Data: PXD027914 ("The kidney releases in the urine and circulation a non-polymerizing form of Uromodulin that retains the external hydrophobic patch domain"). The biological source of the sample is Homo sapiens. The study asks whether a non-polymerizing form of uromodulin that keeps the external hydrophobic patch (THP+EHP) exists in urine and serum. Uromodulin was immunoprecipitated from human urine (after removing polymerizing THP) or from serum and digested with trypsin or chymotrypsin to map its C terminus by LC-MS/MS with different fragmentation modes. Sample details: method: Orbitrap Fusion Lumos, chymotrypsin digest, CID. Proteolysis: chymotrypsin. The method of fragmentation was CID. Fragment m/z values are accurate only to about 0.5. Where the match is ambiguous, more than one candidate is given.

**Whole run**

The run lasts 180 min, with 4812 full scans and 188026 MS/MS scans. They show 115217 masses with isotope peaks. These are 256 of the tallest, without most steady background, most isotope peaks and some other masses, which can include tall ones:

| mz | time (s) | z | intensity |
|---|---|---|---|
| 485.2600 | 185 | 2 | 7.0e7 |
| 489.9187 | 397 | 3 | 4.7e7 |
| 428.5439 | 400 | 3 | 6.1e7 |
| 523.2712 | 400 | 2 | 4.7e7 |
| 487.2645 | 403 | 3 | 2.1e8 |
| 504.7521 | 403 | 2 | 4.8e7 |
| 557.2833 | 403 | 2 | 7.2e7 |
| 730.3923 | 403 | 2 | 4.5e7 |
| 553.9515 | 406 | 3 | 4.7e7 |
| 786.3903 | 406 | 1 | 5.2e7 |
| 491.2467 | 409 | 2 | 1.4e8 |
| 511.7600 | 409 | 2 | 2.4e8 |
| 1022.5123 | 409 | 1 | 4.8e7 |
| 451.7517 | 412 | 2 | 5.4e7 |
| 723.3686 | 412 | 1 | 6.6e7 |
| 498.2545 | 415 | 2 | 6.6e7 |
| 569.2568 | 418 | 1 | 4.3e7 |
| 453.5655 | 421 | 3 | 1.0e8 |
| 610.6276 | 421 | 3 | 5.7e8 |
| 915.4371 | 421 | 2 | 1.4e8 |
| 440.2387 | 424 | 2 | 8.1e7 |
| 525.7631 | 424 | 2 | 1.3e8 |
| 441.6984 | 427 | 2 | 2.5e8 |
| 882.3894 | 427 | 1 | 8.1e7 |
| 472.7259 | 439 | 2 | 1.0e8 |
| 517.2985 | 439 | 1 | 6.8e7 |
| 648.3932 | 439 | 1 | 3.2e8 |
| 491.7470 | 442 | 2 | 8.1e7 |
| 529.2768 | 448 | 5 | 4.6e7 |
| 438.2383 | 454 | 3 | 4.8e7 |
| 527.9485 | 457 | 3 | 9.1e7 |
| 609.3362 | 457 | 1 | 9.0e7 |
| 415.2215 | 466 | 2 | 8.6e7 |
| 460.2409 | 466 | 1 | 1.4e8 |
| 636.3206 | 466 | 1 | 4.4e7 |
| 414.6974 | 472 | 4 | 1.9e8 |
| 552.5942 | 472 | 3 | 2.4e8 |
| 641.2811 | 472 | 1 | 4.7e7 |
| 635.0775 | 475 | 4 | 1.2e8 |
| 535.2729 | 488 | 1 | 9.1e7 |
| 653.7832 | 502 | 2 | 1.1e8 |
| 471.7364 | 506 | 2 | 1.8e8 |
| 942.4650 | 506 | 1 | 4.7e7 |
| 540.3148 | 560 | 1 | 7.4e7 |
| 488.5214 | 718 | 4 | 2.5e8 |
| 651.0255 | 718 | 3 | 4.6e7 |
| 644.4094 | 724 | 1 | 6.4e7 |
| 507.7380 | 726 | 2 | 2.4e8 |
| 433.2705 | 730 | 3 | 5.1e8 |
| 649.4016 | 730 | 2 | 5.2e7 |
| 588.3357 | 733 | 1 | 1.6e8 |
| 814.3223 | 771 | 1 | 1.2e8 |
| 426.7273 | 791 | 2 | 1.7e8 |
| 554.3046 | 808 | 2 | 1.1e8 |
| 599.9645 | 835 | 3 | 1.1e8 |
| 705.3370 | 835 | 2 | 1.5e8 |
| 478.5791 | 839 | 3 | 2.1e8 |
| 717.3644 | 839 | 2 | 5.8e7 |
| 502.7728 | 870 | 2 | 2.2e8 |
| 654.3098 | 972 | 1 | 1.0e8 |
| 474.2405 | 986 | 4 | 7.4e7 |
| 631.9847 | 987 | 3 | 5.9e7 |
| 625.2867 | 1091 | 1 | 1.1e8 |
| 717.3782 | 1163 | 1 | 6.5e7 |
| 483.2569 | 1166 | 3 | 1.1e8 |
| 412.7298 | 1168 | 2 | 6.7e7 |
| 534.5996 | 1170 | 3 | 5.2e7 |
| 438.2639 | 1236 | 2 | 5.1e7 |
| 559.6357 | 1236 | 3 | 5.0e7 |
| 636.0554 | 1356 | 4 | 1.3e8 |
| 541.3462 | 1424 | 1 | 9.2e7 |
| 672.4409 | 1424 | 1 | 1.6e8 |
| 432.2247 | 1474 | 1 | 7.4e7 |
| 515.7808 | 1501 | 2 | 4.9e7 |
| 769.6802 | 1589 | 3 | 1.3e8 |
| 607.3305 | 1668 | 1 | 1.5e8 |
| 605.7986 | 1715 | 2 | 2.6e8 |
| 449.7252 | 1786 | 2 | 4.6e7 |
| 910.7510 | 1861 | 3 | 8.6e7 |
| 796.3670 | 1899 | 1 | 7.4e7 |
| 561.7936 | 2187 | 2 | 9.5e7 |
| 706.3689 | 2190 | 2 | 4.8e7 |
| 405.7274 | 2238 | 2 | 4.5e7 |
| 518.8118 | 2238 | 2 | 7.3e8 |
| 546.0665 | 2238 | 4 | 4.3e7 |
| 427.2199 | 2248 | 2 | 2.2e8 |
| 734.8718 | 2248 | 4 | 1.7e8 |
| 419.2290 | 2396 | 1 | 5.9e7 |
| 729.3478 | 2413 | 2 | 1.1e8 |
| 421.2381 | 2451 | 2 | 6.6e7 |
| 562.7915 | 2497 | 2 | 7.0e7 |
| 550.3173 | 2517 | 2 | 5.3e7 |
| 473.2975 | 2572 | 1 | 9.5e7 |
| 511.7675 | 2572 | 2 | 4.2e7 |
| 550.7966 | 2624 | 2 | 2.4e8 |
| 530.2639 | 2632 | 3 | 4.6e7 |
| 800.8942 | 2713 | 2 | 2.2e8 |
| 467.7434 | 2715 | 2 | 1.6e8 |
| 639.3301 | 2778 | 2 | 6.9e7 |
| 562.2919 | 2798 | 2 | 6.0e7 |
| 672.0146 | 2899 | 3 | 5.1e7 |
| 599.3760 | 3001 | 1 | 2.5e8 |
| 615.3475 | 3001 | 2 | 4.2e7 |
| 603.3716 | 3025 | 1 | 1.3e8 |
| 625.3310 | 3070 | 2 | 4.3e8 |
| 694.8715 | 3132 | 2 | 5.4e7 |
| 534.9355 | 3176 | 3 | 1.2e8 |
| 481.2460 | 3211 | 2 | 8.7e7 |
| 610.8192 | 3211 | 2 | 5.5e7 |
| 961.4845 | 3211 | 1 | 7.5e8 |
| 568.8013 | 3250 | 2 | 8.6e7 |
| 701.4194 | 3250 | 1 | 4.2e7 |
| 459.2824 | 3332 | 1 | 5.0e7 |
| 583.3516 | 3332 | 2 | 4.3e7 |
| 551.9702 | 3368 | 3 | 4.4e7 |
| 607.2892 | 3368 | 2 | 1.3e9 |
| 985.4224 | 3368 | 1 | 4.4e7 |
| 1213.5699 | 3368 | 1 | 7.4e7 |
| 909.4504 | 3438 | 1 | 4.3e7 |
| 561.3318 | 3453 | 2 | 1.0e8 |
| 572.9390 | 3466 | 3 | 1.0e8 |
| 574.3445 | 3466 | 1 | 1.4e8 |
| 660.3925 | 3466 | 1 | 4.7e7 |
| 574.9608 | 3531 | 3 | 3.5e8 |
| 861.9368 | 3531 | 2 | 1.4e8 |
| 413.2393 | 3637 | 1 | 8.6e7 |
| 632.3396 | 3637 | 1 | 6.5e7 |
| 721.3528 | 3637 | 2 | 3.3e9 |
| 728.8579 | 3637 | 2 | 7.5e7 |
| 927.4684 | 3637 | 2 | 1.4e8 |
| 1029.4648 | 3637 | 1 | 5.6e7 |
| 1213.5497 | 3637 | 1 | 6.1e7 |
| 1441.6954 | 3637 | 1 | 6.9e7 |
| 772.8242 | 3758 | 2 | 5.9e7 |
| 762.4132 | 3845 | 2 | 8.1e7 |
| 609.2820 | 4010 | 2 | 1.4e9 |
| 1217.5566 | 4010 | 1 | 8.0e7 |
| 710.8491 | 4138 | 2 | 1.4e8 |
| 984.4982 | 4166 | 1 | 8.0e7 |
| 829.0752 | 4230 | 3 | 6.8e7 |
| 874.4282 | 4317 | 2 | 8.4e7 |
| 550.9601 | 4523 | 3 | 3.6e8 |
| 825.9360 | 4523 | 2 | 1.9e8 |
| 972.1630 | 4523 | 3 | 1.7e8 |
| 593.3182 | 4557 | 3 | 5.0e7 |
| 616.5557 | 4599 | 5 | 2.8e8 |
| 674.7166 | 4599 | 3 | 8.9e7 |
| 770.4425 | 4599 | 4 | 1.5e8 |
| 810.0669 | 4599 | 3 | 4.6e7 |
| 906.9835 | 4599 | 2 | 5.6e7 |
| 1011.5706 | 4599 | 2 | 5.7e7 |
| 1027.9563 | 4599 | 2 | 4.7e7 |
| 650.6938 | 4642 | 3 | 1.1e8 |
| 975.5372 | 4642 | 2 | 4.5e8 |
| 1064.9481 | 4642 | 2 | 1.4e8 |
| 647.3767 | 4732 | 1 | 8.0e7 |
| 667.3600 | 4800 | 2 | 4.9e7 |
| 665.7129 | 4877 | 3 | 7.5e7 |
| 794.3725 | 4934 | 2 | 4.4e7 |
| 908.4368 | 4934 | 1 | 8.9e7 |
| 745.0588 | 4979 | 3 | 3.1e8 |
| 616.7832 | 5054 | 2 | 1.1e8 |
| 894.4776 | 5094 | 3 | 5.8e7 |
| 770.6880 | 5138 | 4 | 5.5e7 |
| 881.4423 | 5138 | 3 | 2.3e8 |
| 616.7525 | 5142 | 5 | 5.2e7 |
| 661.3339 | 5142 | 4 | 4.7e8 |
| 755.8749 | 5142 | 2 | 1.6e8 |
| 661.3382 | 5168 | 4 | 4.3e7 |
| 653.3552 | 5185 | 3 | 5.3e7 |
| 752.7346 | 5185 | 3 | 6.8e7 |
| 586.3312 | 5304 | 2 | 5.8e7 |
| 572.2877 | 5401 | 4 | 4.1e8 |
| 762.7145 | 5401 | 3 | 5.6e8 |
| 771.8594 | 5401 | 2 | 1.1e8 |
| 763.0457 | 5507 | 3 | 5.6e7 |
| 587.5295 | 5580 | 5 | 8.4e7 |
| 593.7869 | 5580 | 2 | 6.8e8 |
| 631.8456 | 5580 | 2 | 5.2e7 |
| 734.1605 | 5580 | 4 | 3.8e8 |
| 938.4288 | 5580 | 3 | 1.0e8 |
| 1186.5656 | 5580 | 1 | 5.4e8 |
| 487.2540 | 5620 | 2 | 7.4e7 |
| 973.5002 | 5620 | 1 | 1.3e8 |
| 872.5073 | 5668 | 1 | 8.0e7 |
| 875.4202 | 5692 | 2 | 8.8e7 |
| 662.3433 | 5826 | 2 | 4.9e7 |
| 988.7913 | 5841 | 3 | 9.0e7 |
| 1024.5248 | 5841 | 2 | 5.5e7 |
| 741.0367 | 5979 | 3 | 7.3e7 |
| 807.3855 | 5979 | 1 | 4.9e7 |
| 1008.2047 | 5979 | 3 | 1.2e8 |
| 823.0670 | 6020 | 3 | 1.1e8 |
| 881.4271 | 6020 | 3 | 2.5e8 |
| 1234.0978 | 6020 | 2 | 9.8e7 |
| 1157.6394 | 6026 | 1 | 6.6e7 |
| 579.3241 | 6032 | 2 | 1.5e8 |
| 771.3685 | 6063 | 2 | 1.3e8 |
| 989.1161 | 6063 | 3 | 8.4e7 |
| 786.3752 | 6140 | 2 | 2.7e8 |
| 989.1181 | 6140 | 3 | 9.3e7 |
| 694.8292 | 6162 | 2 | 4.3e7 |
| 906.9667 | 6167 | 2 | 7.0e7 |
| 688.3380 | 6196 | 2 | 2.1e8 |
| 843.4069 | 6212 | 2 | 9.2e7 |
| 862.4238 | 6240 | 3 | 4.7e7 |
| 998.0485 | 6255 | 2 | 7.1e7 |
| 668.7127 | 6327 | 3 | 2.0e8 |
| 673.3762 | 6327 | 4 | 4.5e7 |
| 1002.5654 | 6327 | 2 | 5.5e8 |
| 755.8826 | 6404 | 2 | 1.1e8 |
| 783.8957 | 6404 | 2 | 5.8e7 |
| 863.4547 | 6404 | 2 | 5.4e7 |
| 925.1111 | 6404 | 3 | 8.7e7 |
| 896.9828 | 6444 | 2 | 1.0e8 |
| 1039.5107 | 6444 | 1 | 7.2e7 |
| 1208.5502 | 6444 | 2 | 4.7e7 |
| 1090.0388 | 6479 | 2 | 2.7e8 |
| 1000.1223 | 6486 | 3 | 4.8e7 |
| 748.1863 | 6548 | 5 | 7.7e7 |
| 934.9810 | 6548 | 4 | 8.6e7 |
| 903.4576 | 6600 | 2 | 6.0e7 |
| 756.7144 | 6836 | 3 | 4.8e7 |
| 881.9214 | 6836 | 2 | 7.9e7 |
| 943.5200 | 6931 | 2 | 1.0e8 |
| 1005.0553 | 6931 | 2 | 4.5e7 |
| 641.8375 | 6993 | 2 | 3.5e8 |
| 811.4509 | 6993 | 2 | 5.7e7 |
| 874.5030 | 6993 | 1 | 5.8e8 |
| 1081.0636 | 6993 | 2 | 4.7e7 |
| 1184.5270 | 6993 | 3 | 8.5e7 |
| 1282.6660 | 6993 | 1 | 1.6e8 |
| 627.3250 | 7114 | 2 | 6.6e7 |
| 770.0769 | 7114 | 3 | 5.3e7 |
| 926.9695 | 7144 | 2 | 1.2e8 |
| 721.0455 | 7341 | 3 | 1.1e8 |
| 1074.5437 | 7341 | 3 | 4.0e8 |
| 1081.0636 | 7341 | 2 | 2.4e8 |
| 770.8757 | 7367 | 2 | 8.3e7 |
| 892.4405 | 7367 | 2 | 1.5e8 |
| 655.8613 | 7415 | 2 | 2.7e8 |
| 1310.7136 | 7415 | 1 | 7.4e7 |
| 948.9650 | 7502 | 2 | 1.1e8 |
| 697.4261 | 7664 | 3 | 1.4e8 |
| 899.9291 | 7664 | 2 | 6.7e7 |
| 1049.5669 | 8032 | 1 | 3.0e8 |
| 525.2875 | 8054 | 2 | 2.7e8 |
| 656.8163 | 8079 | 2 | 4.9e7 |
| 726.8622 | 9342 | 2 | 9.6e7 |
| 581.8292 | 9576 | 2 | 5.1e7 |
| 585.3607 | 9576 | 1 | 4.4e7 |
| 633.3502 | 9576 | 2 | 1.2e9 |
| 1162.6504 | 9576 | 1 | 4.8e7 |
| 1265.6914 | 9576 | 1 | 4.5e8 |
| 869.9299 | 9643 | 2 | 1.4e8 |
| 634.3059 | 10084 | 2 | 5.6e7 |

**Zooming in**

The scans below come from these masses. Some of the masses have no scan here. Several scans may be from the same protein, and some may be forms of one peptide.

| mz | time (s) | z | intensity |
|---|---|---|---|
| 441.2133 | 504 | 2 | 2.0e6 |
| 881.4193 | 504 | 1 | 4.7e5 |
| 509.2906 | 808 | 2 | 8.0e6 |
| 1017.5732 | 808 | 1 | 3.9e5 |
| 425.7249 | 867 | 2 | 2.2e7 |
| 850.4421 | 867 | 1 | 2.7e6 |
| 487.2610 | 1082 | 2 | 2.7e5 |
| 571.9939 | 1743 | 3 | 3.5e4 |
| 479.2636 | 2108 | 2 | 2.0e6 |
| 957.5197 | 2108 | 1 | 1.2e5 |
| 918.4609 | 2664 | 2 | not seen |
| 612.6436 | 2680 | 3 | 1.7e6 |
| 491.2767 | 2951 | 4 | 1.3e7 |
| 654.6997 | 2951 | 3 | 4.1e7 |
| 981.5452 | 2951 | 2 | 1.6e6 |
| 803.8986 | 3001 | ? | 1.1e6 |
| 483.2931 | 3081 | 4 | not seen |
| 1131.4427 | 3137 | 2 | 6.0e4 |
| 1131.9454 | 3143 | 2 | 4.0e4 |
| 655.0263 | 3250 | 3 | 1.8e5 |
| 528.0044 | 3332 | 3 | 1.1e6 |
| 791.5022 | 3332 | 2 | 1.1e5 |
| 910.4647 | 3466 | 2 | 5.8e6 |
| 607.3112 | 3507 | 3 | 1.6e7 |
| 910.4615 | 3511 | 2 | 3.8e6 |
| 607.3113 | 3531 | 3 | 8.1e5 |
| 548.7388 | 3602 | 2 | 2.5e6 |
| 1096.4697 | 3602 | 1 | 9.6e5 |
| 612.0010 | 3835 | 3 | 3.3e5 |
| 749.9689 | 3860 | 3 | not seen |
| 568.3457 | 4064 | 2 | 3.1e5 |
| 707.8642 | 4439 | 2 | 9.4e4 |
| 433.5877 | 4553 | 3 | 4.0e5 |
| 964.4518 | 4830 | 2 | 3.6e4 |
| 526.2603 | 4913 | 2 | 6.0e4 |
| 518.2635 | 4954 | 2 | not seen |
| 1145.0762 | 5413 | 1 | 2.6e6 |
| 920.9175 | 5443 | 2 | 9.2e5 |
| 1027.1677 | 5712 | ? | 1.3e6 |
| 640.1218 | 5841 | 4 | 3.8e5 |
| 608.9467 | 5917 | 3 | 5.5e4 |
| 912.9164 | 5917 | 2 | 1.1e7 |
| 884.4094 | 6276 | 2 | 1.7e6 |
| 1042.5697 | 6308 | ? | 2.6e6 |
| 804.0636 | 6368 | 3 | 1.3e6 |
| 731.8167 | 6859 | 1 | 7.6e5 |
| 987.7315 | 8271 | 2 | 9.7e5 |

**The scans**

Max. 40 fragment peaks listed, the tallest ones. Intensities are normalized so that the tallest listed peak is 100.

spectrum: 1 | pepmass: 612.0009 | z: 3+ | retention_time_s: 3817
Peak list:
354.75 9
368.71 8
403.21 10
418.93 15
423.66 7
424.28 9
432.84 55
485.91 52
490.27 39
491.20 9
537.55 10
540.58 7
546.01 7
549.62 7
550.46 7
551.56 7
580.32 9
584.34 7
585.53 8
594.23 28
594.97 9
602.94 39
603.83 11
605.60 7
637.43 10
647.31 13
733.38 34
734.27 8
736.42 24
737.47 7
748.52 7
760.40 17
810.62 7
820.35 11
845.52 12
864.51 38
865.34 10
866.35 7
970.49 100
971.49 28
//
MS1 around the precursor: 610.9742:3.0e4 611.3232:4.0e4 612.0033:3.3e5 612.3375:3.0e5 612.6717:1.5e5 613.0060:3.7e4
Hits:
* APKSPVGVQPILNEHTF [fairly confident, 90%]
From: Haptoglobin-related protein (HPR, P00739)
Annotation:
368.71 → b8++
432.84 → b9++
485.91 → y8++
580.32 → b6
585.53 → b12-H2O++
594.23 → b12++
637.43 → b7
647.31 → y5
736.42 → b8
737.47 → b8 13C
760.40 → y6
864.51 → b9
865.34 → b9 13C
970.49 → y8
971.49 → y8 13C

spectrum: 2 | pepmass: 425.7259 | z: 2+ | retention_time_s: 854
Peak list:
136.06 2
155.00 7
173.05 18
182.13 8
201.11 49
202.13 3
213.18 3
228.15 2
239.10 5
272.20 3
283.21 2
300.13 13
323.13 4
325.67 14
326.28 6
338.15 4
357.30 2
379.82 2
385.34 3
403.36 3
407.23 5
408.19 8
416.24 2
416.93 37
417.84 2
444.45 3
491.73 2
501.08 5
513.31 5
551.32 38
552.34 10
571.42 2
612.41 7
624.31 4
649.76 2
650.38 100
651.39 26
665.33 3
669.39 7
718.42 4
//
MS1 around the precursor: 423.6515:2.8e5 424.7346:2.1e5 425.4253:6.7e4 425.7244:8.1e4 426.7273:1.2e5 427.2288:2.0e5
Hits:
* AEVGRVGY [confident, 99%]
From: Haptoglobin-related protein (HPR, P00739) (or a close relative)
Annotation:
136.06 → Y immonium
173.05 → a2
182.13 → y1
201.11 → b2
239.10 → y2
272.20 → a3
283.21 → b3-NH3
300.13 → b3
325.67 → y6++
338.15 → y3
357.30 → b4
416.93 → parent-H2O++
513.31 → b5
551.32 → y5
552.34 → y5 13C
612.41 → b6
650.38 → y6
669.39 → b7

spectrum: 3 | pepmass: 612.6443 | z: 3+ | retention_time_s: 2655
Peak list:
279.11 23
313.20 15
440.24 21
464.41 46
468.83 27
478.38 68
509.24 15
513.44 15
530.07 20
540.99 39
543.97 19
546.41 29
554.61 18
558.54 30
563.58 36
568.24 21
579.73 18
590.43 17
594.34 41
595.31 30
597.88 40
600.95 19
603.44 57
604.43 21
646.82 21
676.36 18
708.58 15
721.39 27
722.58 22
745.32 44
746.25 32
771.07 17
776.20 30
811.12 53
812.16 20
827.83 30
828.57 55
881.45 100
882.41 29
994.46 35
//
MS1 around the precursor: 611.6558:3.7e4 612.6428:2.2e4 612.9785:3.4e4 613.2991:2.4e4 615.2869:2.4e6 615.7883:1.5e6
Hits:
* VNERVM[Oxidation]PIC[Carbamidomethyl]LPSKNY [confident, 99%]
From: Haptoglobin-related protein (HPR, P00739)
Annotation:
279.11 → y2-NH3
478.38 → b8++
546.41 → y9++
558.54 → b9++
579.73 → y14+++
721.39 → y6
745.32 → b6
771.07 → b13++
827.83 → b14++
881.45 → y7
882.41 → y7 13C
994.46 → y8

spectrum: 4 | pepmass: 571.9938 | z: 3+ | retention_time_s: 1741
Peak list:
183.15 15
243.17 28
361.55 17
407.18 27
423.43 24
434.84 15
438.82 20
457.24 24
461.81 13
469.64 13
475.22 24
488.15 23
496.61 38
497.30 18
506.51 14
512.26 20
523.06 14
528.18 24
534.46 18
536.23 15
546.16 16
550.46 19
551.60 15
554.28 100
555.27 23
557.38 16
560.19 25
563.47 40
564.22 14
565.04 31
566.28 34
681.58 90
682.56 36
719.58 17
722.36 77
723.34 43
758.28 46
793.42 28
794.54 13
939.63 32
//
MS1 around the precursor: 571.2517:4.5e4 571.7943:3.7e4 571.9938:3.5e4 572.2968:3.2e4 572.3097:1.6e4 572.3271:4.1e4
Hits:
* KAPKSPVGVQPILNEH [fairly confident, 90%]
From: Haptoglobin-related protein (HPR, P00739)
Annotation:
183.15 → b2-NH3
407.18 → b4-H2O
475.22 → y8++
496.61 → b10++
512.26 → y4 or b5
566.28 → parent-H2O+++
722.36 → y6
723.34 → y6 13C
758.28 → y14++
793.42 → y15++

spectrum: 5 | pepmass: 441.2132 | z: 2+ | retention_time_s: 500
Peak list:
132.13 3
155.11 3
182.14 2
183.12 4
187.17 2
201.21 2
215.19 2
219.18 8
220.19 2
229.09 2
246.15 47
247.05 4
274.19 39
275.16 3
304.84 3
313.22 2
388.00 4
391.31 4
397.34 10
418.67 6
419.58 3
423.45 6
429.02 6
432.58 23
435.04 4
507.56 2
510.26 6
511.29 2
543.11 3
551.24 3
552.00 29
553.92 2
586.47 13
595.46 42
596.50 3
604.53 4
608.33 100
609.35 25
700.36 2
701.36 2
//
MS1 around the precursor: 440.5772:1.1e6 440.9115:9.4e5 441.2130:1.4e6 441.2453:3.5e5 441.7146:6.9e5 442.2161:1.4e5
Hits:
* C[Carbamidomethyl]LPSKNY [fairly confident, 95%]
From: Haptoglobin-related protein (HPR, P00739)
Annotation:
182.14 → y1
246.15 → a2
274.19 → b2
304.84 → y5++
432.58 → parent-H2O++
586.47 → b5
608.33 → y5
609.35 → y5 13C
700.36 → b6

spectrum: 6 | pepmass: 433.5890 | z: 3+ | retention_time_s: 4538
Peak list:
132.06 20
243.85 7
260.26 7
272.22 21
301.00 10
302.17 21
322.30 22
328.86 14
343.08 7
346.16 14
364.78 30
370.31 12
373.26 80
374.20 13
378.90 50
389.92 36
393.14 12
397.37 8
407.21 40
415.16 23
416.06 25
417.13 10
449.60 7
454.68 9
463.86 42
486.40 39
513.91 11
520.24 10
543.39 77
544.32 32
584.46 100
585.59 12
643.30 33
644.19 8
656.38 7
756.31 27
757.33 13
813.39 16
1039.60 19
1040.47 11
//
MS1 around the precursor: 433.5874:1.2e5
Hits:
* YHQVDIGLIKL [confident, 99%]
From: Haptoglobin-related protein (HPR, P00739)
Annotation:
132.06 → y1
243.85 → y4++
260.26 → y2
272.22 → y5++
301.00 → b2
322.30 → b5++
328.86 → y6++
373.26 → y3
374.20 → y3 13C
378.90 → b6++
389.92 → b10+++
407.21 → b7++
454.68 → b8-H2O++
463.86 → b8++
486.40 → y4
520.24 → b9++
543.39 → y5
544.32 → y5 13C
584.46 → b10++
643.30 → b5
644.19 → b5 13C
656.38 → y6
756.31 → b6
757.33 → b6 13C
813.39 → b7
1039.60 → b9
1040.47 → b9 13C

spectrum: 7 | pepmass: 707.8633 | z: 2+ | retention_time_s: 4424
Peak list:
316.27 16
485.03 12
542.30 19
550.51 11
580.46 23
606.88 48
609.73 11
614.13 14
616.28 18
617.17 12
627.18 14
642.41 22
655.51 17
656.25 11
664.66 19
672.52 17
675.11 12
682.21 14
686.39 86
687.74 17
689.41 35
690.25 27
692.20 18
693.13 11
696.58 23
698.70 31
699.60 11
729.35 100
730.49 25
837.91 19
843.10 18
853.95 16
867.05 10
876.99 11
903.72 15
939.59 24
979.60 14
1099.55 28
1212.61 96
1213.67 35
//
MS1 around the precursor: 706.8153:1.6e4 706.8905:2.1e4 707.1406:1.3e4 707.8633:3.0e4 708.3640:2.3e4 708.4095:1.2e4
Hits:
* VNERVMPIC[Carbamidomethyl]LPS [fairly confident, 90%]
From: Haptoglobin-related protein (HPR, P00739) (or a close relative)
Annotation:
316.27 → y3
550.51 → b9++
580.46 → b5-H2O
606.88 → b10++
655.51 → b11++
686.39 → y6
698.70 → parent-H2O++
729.35 → b6
730.49 → b6 13C
939.59 → b8
1099.55 → b9
1212.61 → b10
1213.67 → b10 13C

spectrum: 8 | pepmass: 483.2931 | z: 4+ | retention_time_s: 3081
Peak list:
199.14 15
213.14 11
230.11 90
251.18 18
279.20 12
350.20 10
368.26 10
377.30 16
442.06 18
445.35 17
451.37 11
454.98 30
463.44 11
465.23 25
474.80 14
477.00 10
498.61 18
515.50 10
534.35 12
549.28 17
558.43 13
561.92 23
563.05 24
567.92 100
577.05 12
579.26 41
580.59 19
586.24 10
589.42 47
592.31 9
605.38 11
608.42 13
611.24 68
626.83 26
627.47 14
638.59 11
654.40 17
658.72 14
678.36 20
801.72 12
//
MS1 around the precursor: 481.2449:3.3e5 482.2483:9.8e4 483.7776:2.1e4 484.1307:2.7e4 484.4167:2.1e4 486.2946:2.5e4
Hits:
* VGKKQLVEIEKVVLHPN [confident, 99%]
From: Haptoglobin-related protein (HPR, P00739) (or a close relative)
Annotation:
230.11 → y2
350.20 → y3-NH3 or y9+++
377.30 → b7++
442.06 → b8++
498.61 → b9++
563.05 → b10++
567.92 → b15+++
579.26 → y5
589.42 → y10++
592.31 → y15+++
611.24 → y16+++
626.83 → b11++
654.40 → b6
678.36 → y6

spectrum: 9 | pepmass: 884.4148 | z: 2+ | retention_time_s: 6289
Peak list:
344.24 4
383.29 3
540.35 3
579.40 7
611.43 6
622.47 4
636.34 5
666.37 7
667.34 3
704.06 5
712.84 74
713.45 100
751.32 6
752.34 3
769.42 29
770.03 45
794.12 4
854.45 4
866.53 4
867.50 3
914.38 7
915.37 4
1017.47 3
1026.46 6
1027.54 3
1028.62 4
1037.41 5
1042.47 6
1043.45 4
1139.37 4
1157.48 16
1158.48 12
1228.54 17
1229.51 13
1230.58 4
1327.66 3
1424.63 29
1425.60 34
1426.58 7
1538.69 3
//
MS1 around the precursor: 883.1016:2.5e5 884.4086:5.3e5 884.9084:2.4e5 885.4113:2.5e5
Hits:
* VMLPVADQYDCITHY [fairly confident, 90%]
From: Haptoglobin-related protein (HPR, P00739)
Annotation:
344.24 → b3
540.35 → b5
579.40 → y9++
611.43 → b6
636.34 → y5
712.84 → y12++
751.32 → y6
752.34 → y6 13C
769.42 → y13++
854.45 → b8
914.38 → y7
915.37 → y7 13C
1017.47 → b9
1042.47 → y8
1043.45 → y8 13C
1157.48 → y9
1158.48 → y9 13C
1228.54 → y10
1229.51 → y10 13C
1327.66 → y11
1424.63 → y12

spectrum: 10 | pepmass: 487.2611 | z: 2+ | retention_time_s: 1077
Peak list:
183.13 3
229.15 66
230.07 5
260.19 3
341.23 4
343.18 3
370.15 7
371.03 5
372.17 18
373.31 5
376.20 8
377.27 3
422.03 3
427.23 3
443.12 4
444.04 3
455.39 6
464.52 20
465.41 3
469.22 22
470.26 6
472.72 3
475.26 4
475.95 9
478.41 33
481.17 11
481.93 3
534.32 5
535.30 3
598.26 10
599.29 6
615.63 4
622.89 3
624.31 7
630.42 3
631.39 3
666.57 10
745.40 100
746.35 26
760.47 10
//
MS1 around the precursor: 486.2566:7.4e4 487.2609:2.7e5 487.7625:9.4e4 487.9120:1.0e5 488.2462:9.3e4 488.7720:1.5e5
Hits:
* VNERVM[Oxidation]PI [confident, 99%]
From: Haptoglobin-related protein (HPR, P00739) (or a close relative)
Annotation:
229.15 → y2
343.18 → b3
376.20 → y3
377.27 → y3 13C
475.26 → y4
478.41 → parent-H2O++
481.17 → b4-H2O
598.26 → b5
745.40 → b6
746.35 → b6 13C
760.47 → y6

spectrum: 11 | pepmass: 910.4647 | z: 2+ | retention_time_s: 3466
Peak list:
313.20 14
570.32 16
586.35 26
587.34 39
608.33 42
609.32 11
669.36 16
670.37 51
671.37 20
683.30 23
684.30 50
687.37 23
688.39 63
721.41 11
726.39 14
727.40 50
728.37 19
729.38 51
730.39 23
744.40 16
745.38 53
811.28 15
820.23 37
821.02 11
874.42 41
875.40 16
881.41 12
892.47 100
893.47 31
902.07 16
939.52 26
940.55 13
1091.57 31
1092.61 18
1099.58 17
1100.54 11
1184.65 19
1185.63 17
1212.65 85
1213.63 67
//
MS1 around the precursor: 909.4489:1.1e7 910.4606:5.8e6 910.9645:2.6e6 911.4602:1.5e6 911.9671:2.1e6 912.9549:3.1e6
Against scan 3, this peptide measures about 16.00 Da lighter. Recurring here: scan 3's y6 and y7. Shifted by that mass, divided by the ion's charge: that scan's b6 to 729.38, b14++ to 820.23.
Hits:
* VNERVMPIC[Carbamidomethyl]LPSKNY [fairly confident, 90%]
From: Haptoglobin-related protein (HPR, P00739)
Annotation:
570.32 → a5
608.33 → y5
609.32 → y5 13C
721.41 → y6
729.38 → b6
730.39 → b6 13C
820.23 → b14++
881.41 → y7
939.52 → b8
940.55 → b8 13C
1091.57 → y9
1092.61 → y9 13C
1099.58 → b9
1100.54 → b9 13C
1184.65 → a10
1212.65 → b10
1213.63 → b10 13C

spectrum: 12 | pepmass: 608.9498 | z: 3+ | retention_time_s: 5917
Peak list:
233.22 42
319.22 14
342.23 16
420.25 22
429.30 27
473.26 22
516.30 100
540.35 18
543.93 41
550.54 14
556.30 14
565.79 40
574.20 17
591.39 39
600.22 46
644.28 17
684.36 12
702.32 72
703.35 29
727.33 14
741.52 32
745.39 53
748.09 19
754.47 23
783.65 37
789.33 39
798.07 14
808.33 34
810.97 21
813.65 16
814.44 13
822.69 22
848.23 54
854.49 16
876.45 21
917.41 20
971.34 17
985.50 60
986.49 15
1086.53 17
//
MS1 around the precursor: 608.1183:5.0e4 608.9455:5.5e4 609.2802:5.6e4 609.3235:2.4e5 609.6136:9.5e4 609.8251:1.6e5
Relative to scan 9, this peptide measures about 57.01 Da heavier. Shared peaks include that scan's b5 and b8. Moved by the same mass, divided by the ion's charge: that scan's y6 to 808.33, y7 to 971.34, y12++ to 741.52, y13++ to 798.07.
Hits:
* VMLPVADQYDC[Carbamidomethyl]ITHY [confident, 99%]
From: Haptoglobin-related protein (HPR, P00739)
Annotation:
319.22 → y2
420.25 → y3
540.35 → b5
550.54 → y8++
741.52 → y12++
798.07 → y13++
808.33 → y6
813.65 → b14-H2O++
822.69 → b14++
854.49 → b8
971.34 → y7

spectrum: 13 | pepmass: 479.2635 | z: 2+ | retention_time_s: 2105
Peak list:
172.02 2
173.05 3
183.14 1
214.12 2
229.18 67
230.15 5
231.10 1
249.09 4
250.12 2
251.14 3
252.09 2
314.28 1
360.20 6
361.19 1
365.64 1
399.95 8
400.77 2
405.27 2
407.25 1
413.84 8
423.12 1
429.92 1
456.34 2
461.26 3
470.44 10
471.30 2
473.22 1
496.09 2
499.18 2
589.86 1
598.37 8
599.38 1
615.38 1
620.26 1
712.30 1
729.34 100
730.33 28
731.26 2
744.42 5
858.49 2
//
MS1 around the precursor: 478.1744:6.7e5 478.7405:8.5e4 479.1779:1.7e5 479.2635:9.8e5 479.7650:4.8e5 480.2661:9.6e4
Against scan 10, the neutral mass is about 16.00 Da lighter. Shared peaks include scan 10's y2. Moved by the same mass: that scan's b6 to 729.34, y3 to 360.20, y6 to 744.42.
Hits:
* VNERVMPI [confident, 99%]
From: Haptoglobin-related protein (HPR, P00739) (or a close relative)
Annotation:
214.12 → b2
229.18 → y2
360.20 → y3
361.19 → y3 13C
413.84 → b7++
470.44 → parent-H2O++
729.34 → b6
730.33 → b6 13C
744.42 → y6

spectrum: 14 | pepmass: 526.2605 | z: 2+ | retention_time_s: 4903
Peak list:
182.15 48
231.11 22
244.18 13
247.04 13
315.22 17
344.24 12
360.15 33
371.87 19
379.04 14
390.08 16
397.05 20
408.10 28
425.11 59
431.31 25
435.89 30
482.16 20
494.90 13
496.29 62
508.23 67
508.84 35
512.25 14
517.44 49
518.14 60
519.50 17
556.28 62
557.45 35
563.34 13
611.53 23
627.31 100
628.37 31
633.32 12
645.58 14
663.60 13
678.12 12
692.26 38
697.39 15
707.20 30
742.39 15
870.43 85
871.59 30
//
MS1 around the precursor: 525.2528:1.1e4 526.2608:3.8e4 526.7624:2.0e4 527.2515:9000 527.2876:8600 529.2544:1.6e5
Hits:
* VM[Oxidation]LPVADQY [confident, 99%]
From: Haptoglobin-related protein (HPR, P00739)
Annotation:
182.15 → y1
247.04 → b2
360.15 → b3
408.10 → y3-NH3
425.11 → y3
496.29 → y4
517.44 → parent-H2O++
556.28 → b5
627.31 → b6
628.37 → b6 13C
692.26 → y6
742.39 → b7
870.43 → b8
871.59 → b8 13C

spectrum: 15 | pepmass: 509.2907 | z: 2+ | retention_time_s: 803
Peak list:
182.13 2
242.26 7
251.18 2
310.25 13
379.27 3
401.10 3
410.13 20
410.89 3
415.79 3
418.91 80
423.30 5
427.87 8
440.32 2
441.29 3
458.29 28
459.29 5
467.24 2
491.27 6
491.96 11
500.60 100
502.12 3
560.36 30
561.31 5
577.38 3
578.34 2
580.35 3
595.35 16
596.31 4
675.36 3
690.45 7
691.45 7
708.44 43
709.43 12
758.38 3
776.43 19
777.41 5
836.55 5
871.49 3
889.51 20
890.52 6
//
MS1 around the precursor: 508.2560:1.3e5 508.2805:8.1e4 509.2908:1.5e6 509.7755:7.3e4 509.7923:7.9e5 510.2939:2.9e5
Hits:
* KLTDHLKY [confident, 99%]
From: Haptoglobin-related protein (HPR, P00739)
Annotation:
182.13 → y1
242.26 → b2
310.25 → y2
418.91 → b7++
423.30 → y3
440.32 → b4-H2O
441.29 → b4-NH3
458.29 → b4
459.29 → b4 13C
500.60 → parent-H2O++
560.36 → y4
561.31 → y4 13C
577.38 → b5-H2O
595.35 → b5
596.31 → b5 13C
675.36 → y5
690.45 → b6-H2O
691.45 → b6-NH3
708.44 → b6
709.43 → b6 13C
758.38 → y6-H2O
776.43 → y6
777.41 → y6 13C
836.55 → b7
871.49 → y7-H2O
889.51 → y7
890.52 → y7 13C

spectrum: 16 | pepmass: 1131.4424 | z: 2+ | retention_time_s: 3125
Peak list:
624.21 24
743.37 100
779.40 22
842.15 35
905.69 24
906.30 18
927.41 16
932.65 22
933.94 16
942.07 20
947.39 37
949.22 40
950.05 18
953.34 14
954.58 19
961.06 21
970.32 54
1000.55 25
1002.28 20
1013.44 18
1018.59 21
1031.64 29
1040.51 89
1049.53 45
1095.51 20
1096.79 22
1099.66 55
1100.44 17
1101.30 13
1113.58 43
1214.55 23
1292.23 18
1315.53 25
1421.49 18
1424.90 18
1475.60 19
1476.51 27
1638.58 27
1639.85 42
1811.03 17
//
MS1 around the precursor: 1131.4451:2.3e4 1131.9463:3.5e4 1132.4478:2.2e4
Hits:
* C[Carbamidomethyl]VGM[Oxidation]SKYQEDTC[Carbamidomethyl]YGDAGSAF [confident, 99%]
From: Haptoglobin-related protein (HPR, P00739)
Annotation:
624.21 → y7
842.15 → b7
947.39 → y9
953.34 → b8-NH3
970.32 → b8
1002.28 → y18++
1013.44 → b18++
1099.66 → b9
1214.55 → b10
1292.23 → y12
1315.53 → b11
1475.60 → b12
1638.58 → b13

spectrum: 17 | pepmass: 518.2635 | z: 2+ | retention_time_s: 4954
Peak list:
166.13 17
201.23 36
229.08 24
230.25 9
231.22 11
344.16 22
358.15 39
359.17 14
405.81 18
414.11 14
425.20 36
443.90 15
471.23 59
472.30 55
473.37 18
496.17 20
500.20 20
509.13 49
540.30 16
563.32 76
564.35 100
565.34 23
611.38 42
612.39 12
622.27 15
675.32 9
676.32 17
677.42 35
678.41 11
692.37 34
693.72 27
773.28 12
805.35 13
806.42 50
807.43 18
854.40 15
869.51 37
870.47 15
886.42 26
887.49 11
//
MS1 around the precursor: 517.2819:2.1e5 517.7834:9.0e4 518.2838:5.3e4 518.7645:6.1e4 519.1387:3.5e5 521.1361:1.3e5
Compared with scan 14, this peptide measures about 15.99 Da lighter. Recurring here: scan 14's y3, y4 and y6. Moved by the same mass: that scan's b2 to 231.22, b3 to 344.16, b5 to 540.30, b6 to 611.38, b8 to 854.40.
Hits:
* VMLPVADQY [confident, 99%]
From: Haptoglobin-related protein (HPR, P00739)
Annotation:
231.22 → b2
344.16 → b3
425.20 → y3
496.17 → y4
509.13 → parent-H2O++
540.30 → b5
611.38 → b6
612.39 → b6 13C
675.32 → y6-NH3
692.37 → y6
805.35 → y7
854.40 → b8

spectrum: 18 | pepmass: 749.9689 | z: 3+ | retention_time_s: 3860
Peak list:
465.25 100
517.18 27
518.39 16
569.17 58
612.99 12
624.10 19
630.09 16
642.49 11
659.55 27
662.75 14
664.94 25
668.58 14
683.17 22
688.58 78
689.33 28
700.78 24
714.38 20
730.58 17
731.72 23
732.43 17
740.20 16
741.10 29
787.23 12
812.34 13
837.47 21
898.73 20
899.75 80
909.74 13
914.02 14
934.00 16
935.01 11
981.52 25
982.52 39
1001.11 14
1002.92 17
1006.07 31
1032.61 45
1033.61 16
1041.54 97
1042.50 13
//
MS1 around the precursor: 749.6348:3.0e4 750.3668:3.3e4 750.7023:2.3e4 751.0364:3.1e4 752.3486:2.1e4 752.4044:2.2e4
Hits:
* C[Carbamidomethyl]VGMSKYQEDTC[Carbamidomethyl]YGDAGSAF as its M+2 isotope [doubtful, 35%]
* C[Carbamidomethyl]VGMSKYQ[Deamidated]EDTC[Carbamidomethyl]YGDAGSAF as its M+1 isotope [doubtful, 25%]
The 1 Da shift has two readings: isotope or deamidation.
From: Haptoglobin-related protein (HPR, P00739), if the peptide is right
Annotation for the first candidate:
517.18 → b5-H2O
624.10 → y7
730.58 → b12++
787.23 → y8
899.75 → y16++

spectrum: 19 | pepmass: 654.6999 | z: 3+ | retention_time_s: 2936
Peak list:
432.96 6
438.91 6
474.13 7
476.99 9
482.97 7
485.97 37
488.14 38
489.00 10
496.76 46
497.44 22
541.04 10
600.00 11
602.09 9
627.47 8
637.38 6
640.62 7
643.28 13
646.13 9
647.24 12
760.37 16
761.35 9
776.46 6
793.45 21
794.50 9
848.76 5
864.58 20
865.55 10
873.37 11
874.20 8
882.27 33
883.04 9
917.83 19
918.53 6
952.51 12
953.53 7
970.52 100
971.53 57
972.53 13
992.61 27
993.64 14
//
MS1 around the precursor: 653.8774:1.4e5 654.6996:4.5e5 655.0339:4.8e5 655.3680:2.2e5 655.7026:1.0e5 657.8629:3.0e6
Against scan 1, the neutral mass is about 128.10 Da heavier. The peaks in common include scan 1's y5, y6, y8 and y8++. Moved by the same mass, divided by the ion's charge: scan 1's b8 to 864.58 (b9 here), b8++ to 432.96 (b9++ here), b9 to 992.61 (b10 here), b9++ to 496.76 (b10++ here).
Hits:
* KAPKSPVGVQPILNEHTF [confident, 99%]
From: Haptoglobin-related protein (HPR, P00739)
Annotation:
432.96 → b9++
485.97 → y8++
496.76 → b10++
602.09 → b12++
647.24 → y5
760.37 → y6
761.35 → y6 13C
848.76 → b16++
864.58 → b9
865.55 → b9 13C
873.37 → y7
882.27 → y16++
917.83 → y17++
952.51 → y8-H2O
970.52 → y8
971.53 → y8 13C
992.61 → b10
993.64 → b10 13C

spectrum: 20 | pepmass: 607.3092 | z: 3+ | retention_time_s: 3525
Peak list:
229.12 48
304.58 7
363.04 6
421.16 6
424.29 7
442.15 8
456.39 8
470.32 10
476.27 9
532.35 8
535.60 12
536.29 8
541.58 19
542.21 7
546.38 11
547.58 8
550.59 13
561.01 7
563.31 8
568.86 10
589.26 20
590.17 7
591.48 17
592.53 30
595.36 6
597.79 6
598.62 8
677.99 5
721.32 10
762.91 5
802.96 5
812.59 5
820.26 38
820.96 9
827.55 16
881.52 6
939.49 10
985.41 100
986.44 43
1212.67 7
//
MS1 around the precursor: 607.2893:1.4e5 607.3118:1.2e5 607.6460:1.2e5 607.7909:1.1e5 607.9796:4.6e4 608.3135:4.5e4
The same neutral mass as scan 11, at another charge. Shared peaks include that scan's b8, b10, b14++, y6 and y7.
Hits:
* VNERVMPIC[Carbamidomethyl]LPSKNY [confident, 99%]
From: Haptoglobin-related protein (HPR, P00739)
Annotation:
304.58 → y5++
424.29 → y3
470.32 → b8++
536.29 → y13+++
546.38 → y9++
550.59 → b9++
597.79 → b10-H2O++
721.32 → y6
762.91 → b13++
820.26 → b14++
881.52 → y7
939.49 → b8
1212.67 → b10

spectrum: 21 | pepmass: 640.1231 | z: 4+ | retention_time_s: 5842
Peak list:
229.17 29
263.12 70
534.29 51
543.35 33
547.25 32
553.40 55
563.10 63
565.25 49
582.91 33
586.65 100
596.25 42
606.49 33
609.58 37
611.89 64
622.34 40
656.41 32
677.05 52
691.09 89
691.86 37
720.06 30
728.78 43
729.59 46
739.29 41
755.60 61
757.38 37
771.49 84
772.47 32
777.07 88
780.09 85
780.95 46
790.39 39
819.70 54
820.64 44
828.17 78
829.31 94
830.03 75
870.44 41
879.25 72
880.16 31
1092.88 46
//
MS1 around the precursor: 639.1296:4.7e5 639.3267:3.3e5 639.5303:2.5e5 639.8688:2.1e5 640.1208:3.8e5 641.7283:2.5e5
Hits:
* VEIEKVVLHPNYHQVDIGLIKL as its M+1 isotope [confident, 98%]
From: Haptoglobin-related protein (HPR, P00739)
Annotation:
229.17 → b2
543.35 → y5
596.25 → b15+++
656.41 → y6
739.29 → y19+++
755.60 → y13++
771.49 → y7
772.47 → y7 13C
777.07 → y20+++
780.09 → b13++
870.44 → y8
1092.88 → b19++

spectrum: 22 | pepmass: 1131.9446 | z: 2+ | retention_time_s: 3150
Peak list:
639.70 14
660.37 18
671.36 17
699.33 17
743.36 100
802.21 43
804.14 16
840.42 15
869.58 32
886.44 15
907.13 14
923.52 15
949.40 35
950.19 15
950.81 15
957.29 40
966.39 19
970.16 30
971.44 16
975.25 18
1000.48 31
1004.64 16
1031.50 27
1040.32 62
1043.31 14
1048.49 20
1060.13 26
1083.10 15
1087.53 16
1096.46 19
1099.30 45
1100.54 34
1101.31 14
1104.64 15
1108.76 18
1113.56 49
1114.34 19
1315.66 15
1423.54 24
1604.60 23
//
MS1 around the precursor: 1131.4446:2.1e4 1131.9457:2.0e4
Hits:
* C[Carbamidomethyl]VGM[Oxidation]SKYQEDTC[Carbamidomethyl]YGDAGSAF as its M+1 isotope [tentative, 60%]
From: Haptoglobin-related protein (HPR, P00739), if the peptide is right
Annotation:
970.16 → b8
1048.49 → y10
1099.30 → b9
1315.66 → b11

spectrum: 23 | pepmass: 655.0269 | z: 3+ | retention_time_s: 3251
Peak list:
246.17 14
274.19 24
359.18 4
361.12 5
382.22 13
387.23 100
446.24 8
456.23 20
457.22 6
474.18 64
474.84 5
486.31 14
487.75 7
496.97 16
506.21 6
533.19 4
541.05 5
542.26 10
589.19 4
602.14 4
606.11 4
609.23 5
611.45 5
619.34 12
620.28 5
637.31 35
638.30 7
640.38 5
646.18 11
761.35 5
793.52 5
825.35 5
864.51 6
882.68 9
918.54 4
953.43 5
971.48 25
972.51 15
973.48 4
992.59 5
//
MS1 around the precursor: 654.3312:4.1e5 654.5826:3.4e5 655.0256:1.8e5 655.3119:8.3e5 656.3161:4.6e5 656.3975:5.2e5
Against scan 19, the neutral mass is about 0.98 Da heavier. The peaks in common include scan 19's b9, b10, b10++, b12++, y8++ and y16++.
Hits:
* KAPKSPVGVQPILN[Deamidated]EHTF [fairly confident, 85%]
From: Haptoglobin-related protein (HPR, P00739)
Annotation:
387.23 → y3-NH3
486.31 → y8++
496.97 → b10++
533.19 → y4
602.14 → b12++
609.23 → b6
619.34 → y11-H2O++
761.35 → y6
864.51 → b9
882.68 → y16++
953.43 → y8-H2O
971.48 → y8
972.51 → y8 13C
992.59 → b10

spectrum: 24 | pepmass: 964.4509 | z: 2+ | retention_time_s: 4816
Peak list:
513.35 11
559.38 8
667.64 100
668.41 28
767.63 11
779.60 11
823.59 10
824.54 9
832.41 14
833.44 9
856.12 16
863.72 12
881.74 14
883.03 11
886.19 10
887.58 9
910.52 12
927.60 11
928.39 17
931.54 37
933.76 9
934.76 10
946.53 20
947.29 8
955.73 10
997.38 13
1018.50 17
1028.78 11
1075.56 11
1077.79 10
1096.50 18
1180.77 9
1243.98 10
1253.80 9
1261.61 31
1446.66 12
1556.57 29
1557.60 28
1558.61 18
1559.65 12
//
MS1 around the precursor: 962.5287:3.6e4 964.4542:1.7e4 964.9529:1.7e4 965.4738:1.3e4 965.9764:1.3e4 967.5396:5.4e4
Hits:
* AEVGRVGYVSGWGQSDNF [confident, 99%]
From: Haptoglobin-related protein (HPR, P00739)
Annotation:
513.35 → b5
767.63 → b15++
832.41 → b8
833.44 → b8 13C
910.52 → y8
931.54 → b9
955.73 → parent-H2O++
997.38 → y9
1018.50 → b10
1075.56 → b11
1096.50 → y10
1261.61 → b12
1446.66 → b14

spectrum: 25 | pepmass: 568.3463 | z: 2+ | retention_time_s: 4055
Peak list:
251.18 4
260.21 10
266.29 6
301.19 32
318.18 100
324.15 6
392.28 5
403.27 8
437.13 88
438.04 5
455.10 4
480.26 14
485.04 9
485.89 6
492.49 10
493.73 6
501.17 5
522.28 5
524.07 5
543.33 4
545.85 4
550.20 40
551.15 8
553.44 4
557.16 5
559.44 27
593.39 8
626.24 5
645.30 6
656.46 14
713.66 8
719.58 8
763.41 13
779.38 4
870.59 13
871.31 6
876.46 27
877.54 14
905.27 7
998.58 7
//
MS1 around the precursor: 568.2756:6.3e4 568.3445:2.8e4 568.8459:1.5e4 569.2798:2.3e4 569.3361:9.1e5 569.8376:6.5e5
Against scan 6, the neutral mass is about 163.07 Da lighter. The peaks in common include that scan's y2, y5 and y6. Shifted by that mass: that scan's b5 to 480.26 (b4 here), b6 to 593.39 (b5 here), b9 to 876.46 (b8 here).
Hits:
* HQVDIGLIKL [confident, 99%]
From: Haptoglobin-related protein (HPR, P00739)
Annotation:
260.21 → y2
480.26 → b4
543.33 → y5
559.44 → parent-H2O++
593.39 → b5
656.46 → y6
763.41 → b7
870.59 → y8
876.46 → b8
877.54 → b8 13C
998.58 → y9

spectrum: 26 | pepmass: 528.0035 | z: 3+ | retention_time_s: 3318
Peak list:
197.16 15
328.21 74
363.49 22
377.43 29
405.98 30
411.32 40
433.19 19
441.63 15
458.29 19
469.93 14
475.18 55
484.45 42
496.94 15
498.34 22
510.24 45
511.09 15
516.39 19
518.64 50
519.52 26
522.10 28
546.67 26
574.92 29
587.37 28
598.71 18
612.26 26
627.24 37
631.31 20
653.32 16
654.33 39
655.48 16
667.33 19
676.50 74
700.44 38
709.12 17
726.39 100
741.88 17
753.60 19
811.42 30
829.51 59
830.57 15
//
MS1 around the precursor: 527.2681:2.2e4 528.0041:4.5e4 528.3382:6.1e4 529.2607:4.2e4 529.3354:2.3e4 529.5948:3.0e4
Compared with scan 8, the neutral mass is about 348.15 Da lighter. Recurring here: scan 8's b6, b7++, b8++, b9++ and b11++.
Hits:
* VGKKQLVEIEKVVL [confident, 99%]
From: Haptoglobin-related protein (HPR, P00739) (or a close relative)
Annotation:
328.21 → b6++
377.43 → b7++
441.63 → b8++
458.29 → y4
484.45 → b13+++
498.34 → b9++
587.37 → y5
627.24 → b11++
654.33 → b6
655.48 → b6 13C
676.50 → b12++
700.44 → y6
726.39 → b13++
741.88 → y13++
753.60 → b7
829.51 → y7
830.57 → y7 13C

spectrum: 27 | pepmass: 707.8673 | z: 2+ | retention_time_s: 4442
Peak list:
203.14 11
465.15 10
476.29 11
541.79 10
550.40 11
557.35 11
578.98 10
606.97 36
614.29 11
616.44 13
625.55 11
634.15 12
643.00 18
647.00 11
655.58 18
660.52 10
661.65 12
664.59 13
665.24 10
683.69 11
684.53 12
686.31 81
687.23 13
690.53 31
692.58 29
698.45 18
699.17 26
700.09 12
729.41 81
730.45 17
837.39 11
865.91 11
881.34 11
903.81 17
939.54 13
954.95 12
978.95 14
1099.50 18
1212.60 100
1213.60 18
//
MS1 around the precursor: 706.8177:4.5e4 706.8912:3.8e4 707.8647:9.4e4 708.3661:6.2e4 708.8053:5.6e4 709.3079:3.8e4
Same precursor as scan 7 and at about the same time. The peaks in common include scan 7's b6, b8, b9, b9++, b10, b10++ and y6.
Hits:
* VNERVMPIC[Carbamidomethyl]LPS [fairly confident, 90%]
From: Haptoglobin-related protein (HPR, P00739) (or a close relative)
Annotation:
203.14 → y2
476.29 → y4
550.40 → b9++
606.97 → b10++
686.31 → y6
687.23 → y6 13C
699.17 → parent-H2O++
729.41 → b6
730.45 → b6 13C
939.54 → b8
1099.50 → b9
1212.60 → b10
1213.60 → b10 13C

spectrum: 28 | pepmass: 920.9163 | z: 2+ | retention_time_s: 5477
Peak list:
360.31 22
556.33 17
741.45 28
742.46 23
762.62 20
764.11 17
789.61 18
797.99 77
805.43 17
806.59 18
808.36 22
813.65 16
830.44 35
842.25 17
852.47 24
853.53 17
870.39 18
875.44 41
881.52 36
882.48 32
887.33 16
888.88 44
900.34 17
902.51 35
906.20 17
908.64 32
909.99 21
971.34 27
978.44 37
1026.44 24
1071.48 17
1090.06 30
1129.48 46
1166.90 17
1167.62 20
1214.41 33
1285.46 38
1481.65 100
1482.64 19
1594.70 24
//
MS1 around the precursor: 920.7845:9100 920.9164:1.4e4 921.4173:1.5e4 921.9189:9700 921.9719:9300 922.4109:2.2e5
Relative to scan 12, this peptide measures about 15.99 Da heavier. Recurring here: that scan's y6, y7, y12++ and y13++. Shifted by that mass, divided by the ion's charge: scan 12's b5 to 556.33, b8 to 870.39, b14++ to 830.44.
Hits:
* VM[Oxidation]LPVADQYDC[Carbamidomethyl]ITHY [confident, 99%]
From: Haptoglobin-related protein (HPR, P00739)
Annotation:
360.31 → b3
556.33 → b5
741.45 → y12++
797.99 → y13++
808.36 → y6
830.44 → b14++
852.47 → b8-H2O
870.39 → b8
971.34 → y7
1214.41 → y9
1285.46 → y10
1481.65 → y12
1482.64 → y12 13C
1594.70 → y13

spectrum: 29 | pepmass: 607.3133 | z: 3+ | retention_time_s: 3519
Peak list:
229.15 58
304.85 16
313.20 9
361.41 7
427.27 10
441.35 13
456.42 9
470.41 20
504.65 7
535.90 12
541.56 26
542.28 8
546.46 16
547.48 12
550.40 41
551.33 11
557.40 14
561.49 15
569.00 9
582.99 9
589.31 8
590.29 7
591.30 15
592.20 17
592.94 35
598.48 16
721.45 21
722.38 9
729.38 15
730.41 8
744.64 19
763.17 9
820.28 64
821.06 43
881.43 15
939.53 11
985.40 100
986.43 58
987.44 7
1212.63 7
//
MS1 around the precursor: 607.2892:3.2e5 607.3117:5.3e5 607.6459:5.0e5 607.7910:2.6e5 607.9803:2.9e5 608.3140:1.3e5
The same neutral mass as scan 11, in a different charge state. Recurring here: that scan's b6, b8, b10, b14++, y6 and y7.
Hits:
* VNERVMPIC[Carbamidomethyl]LPSKNY [confident, 99%]
From: Haptoglobin-related protein (HPR, P00739)
Annotation:
304.85 → y5++
361.41 → y6++
441.35 → y7++
470.41 → b8++
546.46 → y9++
550.40 → b9++
591.30 → y5-NH3
598.48 → b5 or b10-NH3++
721.45 → y6
722.38 → y6 13C
729.38 → b6
763.17 → b13++
820.28 → b14++
881.43 → y7
939.53 → b8
1212.63 → b10

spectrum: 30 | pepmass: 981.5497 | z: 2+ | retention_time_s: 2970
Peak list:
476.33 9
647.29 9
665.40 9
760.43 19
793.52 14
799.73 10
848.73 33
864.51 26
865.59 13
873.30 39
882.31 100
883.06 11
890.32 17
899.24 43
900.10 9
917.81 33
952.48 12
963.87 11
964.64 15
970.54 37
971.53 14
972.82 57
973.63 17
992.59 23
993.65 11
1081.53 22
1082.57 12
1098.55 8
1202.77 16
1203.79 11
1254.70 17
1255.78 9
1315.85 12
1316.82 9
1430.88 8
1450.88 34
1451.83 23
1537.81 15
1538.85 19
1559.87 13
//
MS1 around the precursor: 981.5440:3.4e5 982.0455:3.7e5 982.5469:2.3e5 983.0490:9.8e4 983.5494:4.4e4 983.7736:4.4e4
The same neutral mass as scan 19, in a different charge state. Recurring here: scan 19's b9, b10, b16++, y5, y6, y8, y16++ and y17++.
Hits:
* KAPKSPVGVQPILNEHTF [confident, 99%]
From: Haptoglobin-related protein (HPR, P00739)
Annotation:
647.29 → y5
760.43 → y6
848.73 → b16++
864.51 → b9
865.59 → b9 13C
873.30 → y7 or y16-H2O++
882.31 → y16++
899.24 → b17++
917.81 → y17++
952.48 → y8-H2O
964.64 → a10
970.54 → y8
971.53 → y8 13C
972.82 → parent-H2O++
992.59 → b10
993.65 → b10 13C
1081.53 → y9-NH3
1082.57 → y9-NH3 13C
1098.55 → y9
1202.77 → b12
1203.79 → b12 13C
1254.70 → y11
1255.78 → y11 13C
1315.85 → b13
1316.82 → b13 13C
1450.88 → y13
1451.83 → y13 13C
1537.81 → y14

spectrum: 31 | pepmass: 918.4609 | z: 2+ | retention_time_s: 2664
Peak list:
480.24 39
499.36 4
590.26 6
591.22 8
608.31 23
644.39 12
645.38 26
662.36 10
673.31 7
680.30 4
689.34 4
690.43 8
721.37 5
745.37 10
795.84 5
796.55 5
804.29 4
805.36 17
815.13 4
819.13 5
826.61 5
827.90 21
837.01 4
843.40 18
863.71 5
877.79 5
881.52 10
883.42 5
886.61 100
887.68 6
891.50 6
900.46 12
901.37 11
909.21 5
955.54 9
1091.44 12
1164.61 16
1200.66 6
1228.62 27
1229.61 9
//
The same neutral mass as scan 3, at another charge and at about the same time. Shared peaks include scan 3's b6, b14++, y6 and y7.
Hits:
* VNERVM[Oxidation]PIC[Carbamidomethyl]LPSKNY [fairly confident, 90%]
From: Haptoglobin-related protein (HPR, P00739)
Annotation:
499.36 → b4
590.26 → y5-H2O
591.22 → y5-NH3
608.31 → y5
721.37 → y6
745.37 → b6
827.90 → b14++
881.52 → y7
955.54 → b8
1091.44 → y9
1200.66 → a10
1228.62 → b10
1229.61 → b10 13C

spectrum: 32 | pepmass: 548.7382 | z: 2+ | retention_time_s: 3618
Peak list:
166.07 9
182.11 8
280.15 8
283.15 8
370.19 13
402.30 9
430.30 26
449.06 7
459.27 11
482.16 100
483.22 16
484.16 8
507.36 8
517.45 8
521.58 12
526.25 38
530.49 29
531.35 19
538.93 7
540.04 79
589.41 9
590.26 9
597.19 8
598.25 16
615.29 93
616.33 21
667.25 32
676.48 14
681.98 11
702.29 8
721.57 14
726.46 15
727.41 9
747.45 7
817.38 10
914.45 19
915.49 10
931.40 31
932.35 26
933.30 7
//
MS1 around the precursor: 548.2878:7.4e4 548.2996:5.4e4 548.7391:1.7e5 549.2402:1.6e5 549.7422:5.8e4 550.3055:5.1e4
Against scan 24, this peptide measures about 831.43 Da lighter. Moved by the same mass: scan 24's b12 to 430.30 (b4 here), b14 to 615.29 (b6 here), y9 to 166.07 (y1 here).
Hits:
* VSGWGQSDNF [confident, 99%]
From: Haptoglobin-related protein (HPR, P00739)
Annotation:
166.07 → y1
280.15 → y2
402.30 → a4
430.30 → b4
459.27 → a5
482.16 → y4
483.22 → y4 13C
540.04 → parent-H2O++
597.19 → b6-H2O
598.25 → b6-NH3
615.29 → b6
616.33 → b6 13C
667.25 → y6
702.29 → b7
817.38 → b8
914.45 → b9-NH3
915.49 → b9-NH3 13C
931.40 → b9

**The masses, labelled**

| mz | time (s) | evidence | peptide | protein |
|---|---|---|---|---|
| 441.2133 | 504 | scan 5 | C[Carbamidomethyl]LPSKNY | HPR |
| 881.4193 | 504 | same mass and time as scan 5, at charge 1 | C[Carbamidomethyl]LPSKNY | HPR |
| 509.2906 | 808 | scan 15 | KLTDHLKY | HPR |
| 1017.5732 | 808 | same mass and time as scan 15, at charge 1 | KLTDHLKY | HPR |
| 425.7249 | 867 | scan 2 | AEVGRVGY | HPR (or a close relative) |
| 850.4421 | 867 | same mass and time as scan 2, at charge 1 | AEVGRVGY | HPR (or a close relative) |
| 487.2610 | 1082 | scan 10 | VNERVM[Oxidation]PI | HPR (or a close relative) |
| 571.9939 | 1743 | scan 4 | KAPKSPVGVQPILNEH | HPR |
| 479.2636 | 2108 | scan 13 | VNERVMPI | HPR (or a close relative) |
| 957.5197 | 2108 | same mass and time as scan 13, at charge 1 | VNERVMPI | HPR (or a close relative) |
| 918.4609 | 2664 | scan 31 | VNERVM[Oxidation]PIC[Carbamidomethyl]LPSKNY | HPR |
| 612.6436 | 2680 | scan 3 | VNERVM[Oxidation]PIC[Carbamidomethyl]LPSKNY | HPR |
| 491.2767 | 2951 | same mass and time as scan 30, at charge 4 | KAPKSPVGVQPILNEHTF | HPR |
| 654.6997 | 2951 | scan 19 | KAPKSPVGVQPILNEHTF | HPR |
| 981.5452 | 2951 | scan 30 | KAPKSPVGVQPILNEHTF | HPR |
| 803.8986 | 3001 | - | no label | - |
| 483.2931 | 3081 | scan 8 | VGKKQLVEIEKVVLHPN | HPR (or a close relative) |
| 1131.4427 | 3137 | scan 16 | C[Carbamidomethyl]VGM[Oxidation]SKYQEDTC[Carbamidomethyl]YGDAGSAF | HPR |
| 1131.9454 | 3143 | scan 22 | C[Carbamidomethyl]VGM[Oxidation]SKYQEDTC[Carbamidomethyl]YGDAGSAF as its M+1 isotope (uncertain) | HPR, if the peptide is right |
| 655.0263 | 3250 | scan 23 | KAPKSPVGVQPILN[Deamidated]EHTF | HPR |
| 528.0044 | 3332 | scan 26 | VGKKQLVEIEKVVL | HPR (or a close relative) |
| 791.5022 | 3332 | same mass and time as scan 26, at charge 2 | VGKKQLVEIEKVVL | HPR (or a close relative) |
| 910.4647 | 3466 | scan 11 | VNERVMPIC[Carbamidomethyl]LPSKNY | HPR |
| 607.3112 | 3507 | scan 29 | VNERVMPIC[Carbamidomethyl]LPSKNY | HPR |
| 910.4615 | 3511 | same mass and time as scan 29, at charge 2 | VNERVMPIC[Carbamidomethyl]LPSKNY | HPR |
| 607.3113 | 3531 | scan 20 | VNERVMPIC[Carbamidomethyl]LPSKNY | HPR |
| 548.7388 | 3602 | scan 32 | VSGWGQSDNF | HPR |
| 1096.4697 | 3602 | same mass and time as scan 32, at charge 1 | VSGWGQSDNF | HPR |
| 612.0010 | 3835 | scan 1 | APKSPVGVQPILNEHTF | HPR |
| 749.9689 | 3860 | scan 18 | C[Carbamidomethyl]VGMSKYQEDTC[Carbamidomethyl]YGDAGSAF as its M+2 isotope (only a guess) | HPR, if the peptide is right |
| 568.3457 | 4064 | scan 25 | HQVDIGLIKL | HPR |
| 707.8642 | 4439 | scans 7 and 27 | VNERVMPIC[Carbamidomethyl]LPS | HPR (or a close relative) |
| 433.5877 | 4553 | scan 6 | YHQVDIGLIKL | HPR |
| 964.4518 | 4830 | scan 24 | AEVGRVGYVSGWGQSDNF | HPR |
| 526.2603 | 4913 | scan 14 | VM[Oxidation]LPVADQY | HPR |
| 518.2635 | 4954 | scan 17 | VMLPVADQY | HPR |
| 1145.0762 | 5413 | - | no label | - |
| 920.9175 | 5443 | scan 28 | VM[Oxidation]LPVADQYDC[Carbamidomethyl]ITHY | HPR |
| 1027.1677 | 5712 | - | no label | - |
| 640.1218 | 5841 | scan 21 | VEIEKVVLHPNYHQVDIGLIKL as its M+1 isotope | HPR |
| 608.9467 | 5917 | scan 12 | VMLPVADQYDC[Carbamidomethyl]ITHY | HPR |
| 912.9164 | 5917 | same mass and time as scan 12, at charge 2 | VMLPVADQYDC[Carbamidomethyl]ITHY | HPR |
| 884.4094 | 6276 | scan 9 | VMLPVADQYDCITHY | HPR |
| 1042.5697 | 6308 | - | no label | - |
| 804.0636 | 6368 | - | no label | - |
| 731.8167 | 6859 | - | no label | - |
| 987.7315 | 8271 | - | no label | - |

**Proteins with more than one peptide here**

- Scans 1, 2, 3, 4, 5, 6, 7, 8, 9, 10, 11, 12, 13, 14, 15, 16, 17, 19, 20, 21, 23, 24, 25, 26, 27, 28, 29, 30, 31 and 32: 19 peptides of Haptoglobin-related protein (HPR, P00739). These scans cover residues 167-194, 200-255 and 264-301 of its 348 residues. 5 of the peptides could also come from a close relative. Scans 18 and 22 may belong here too.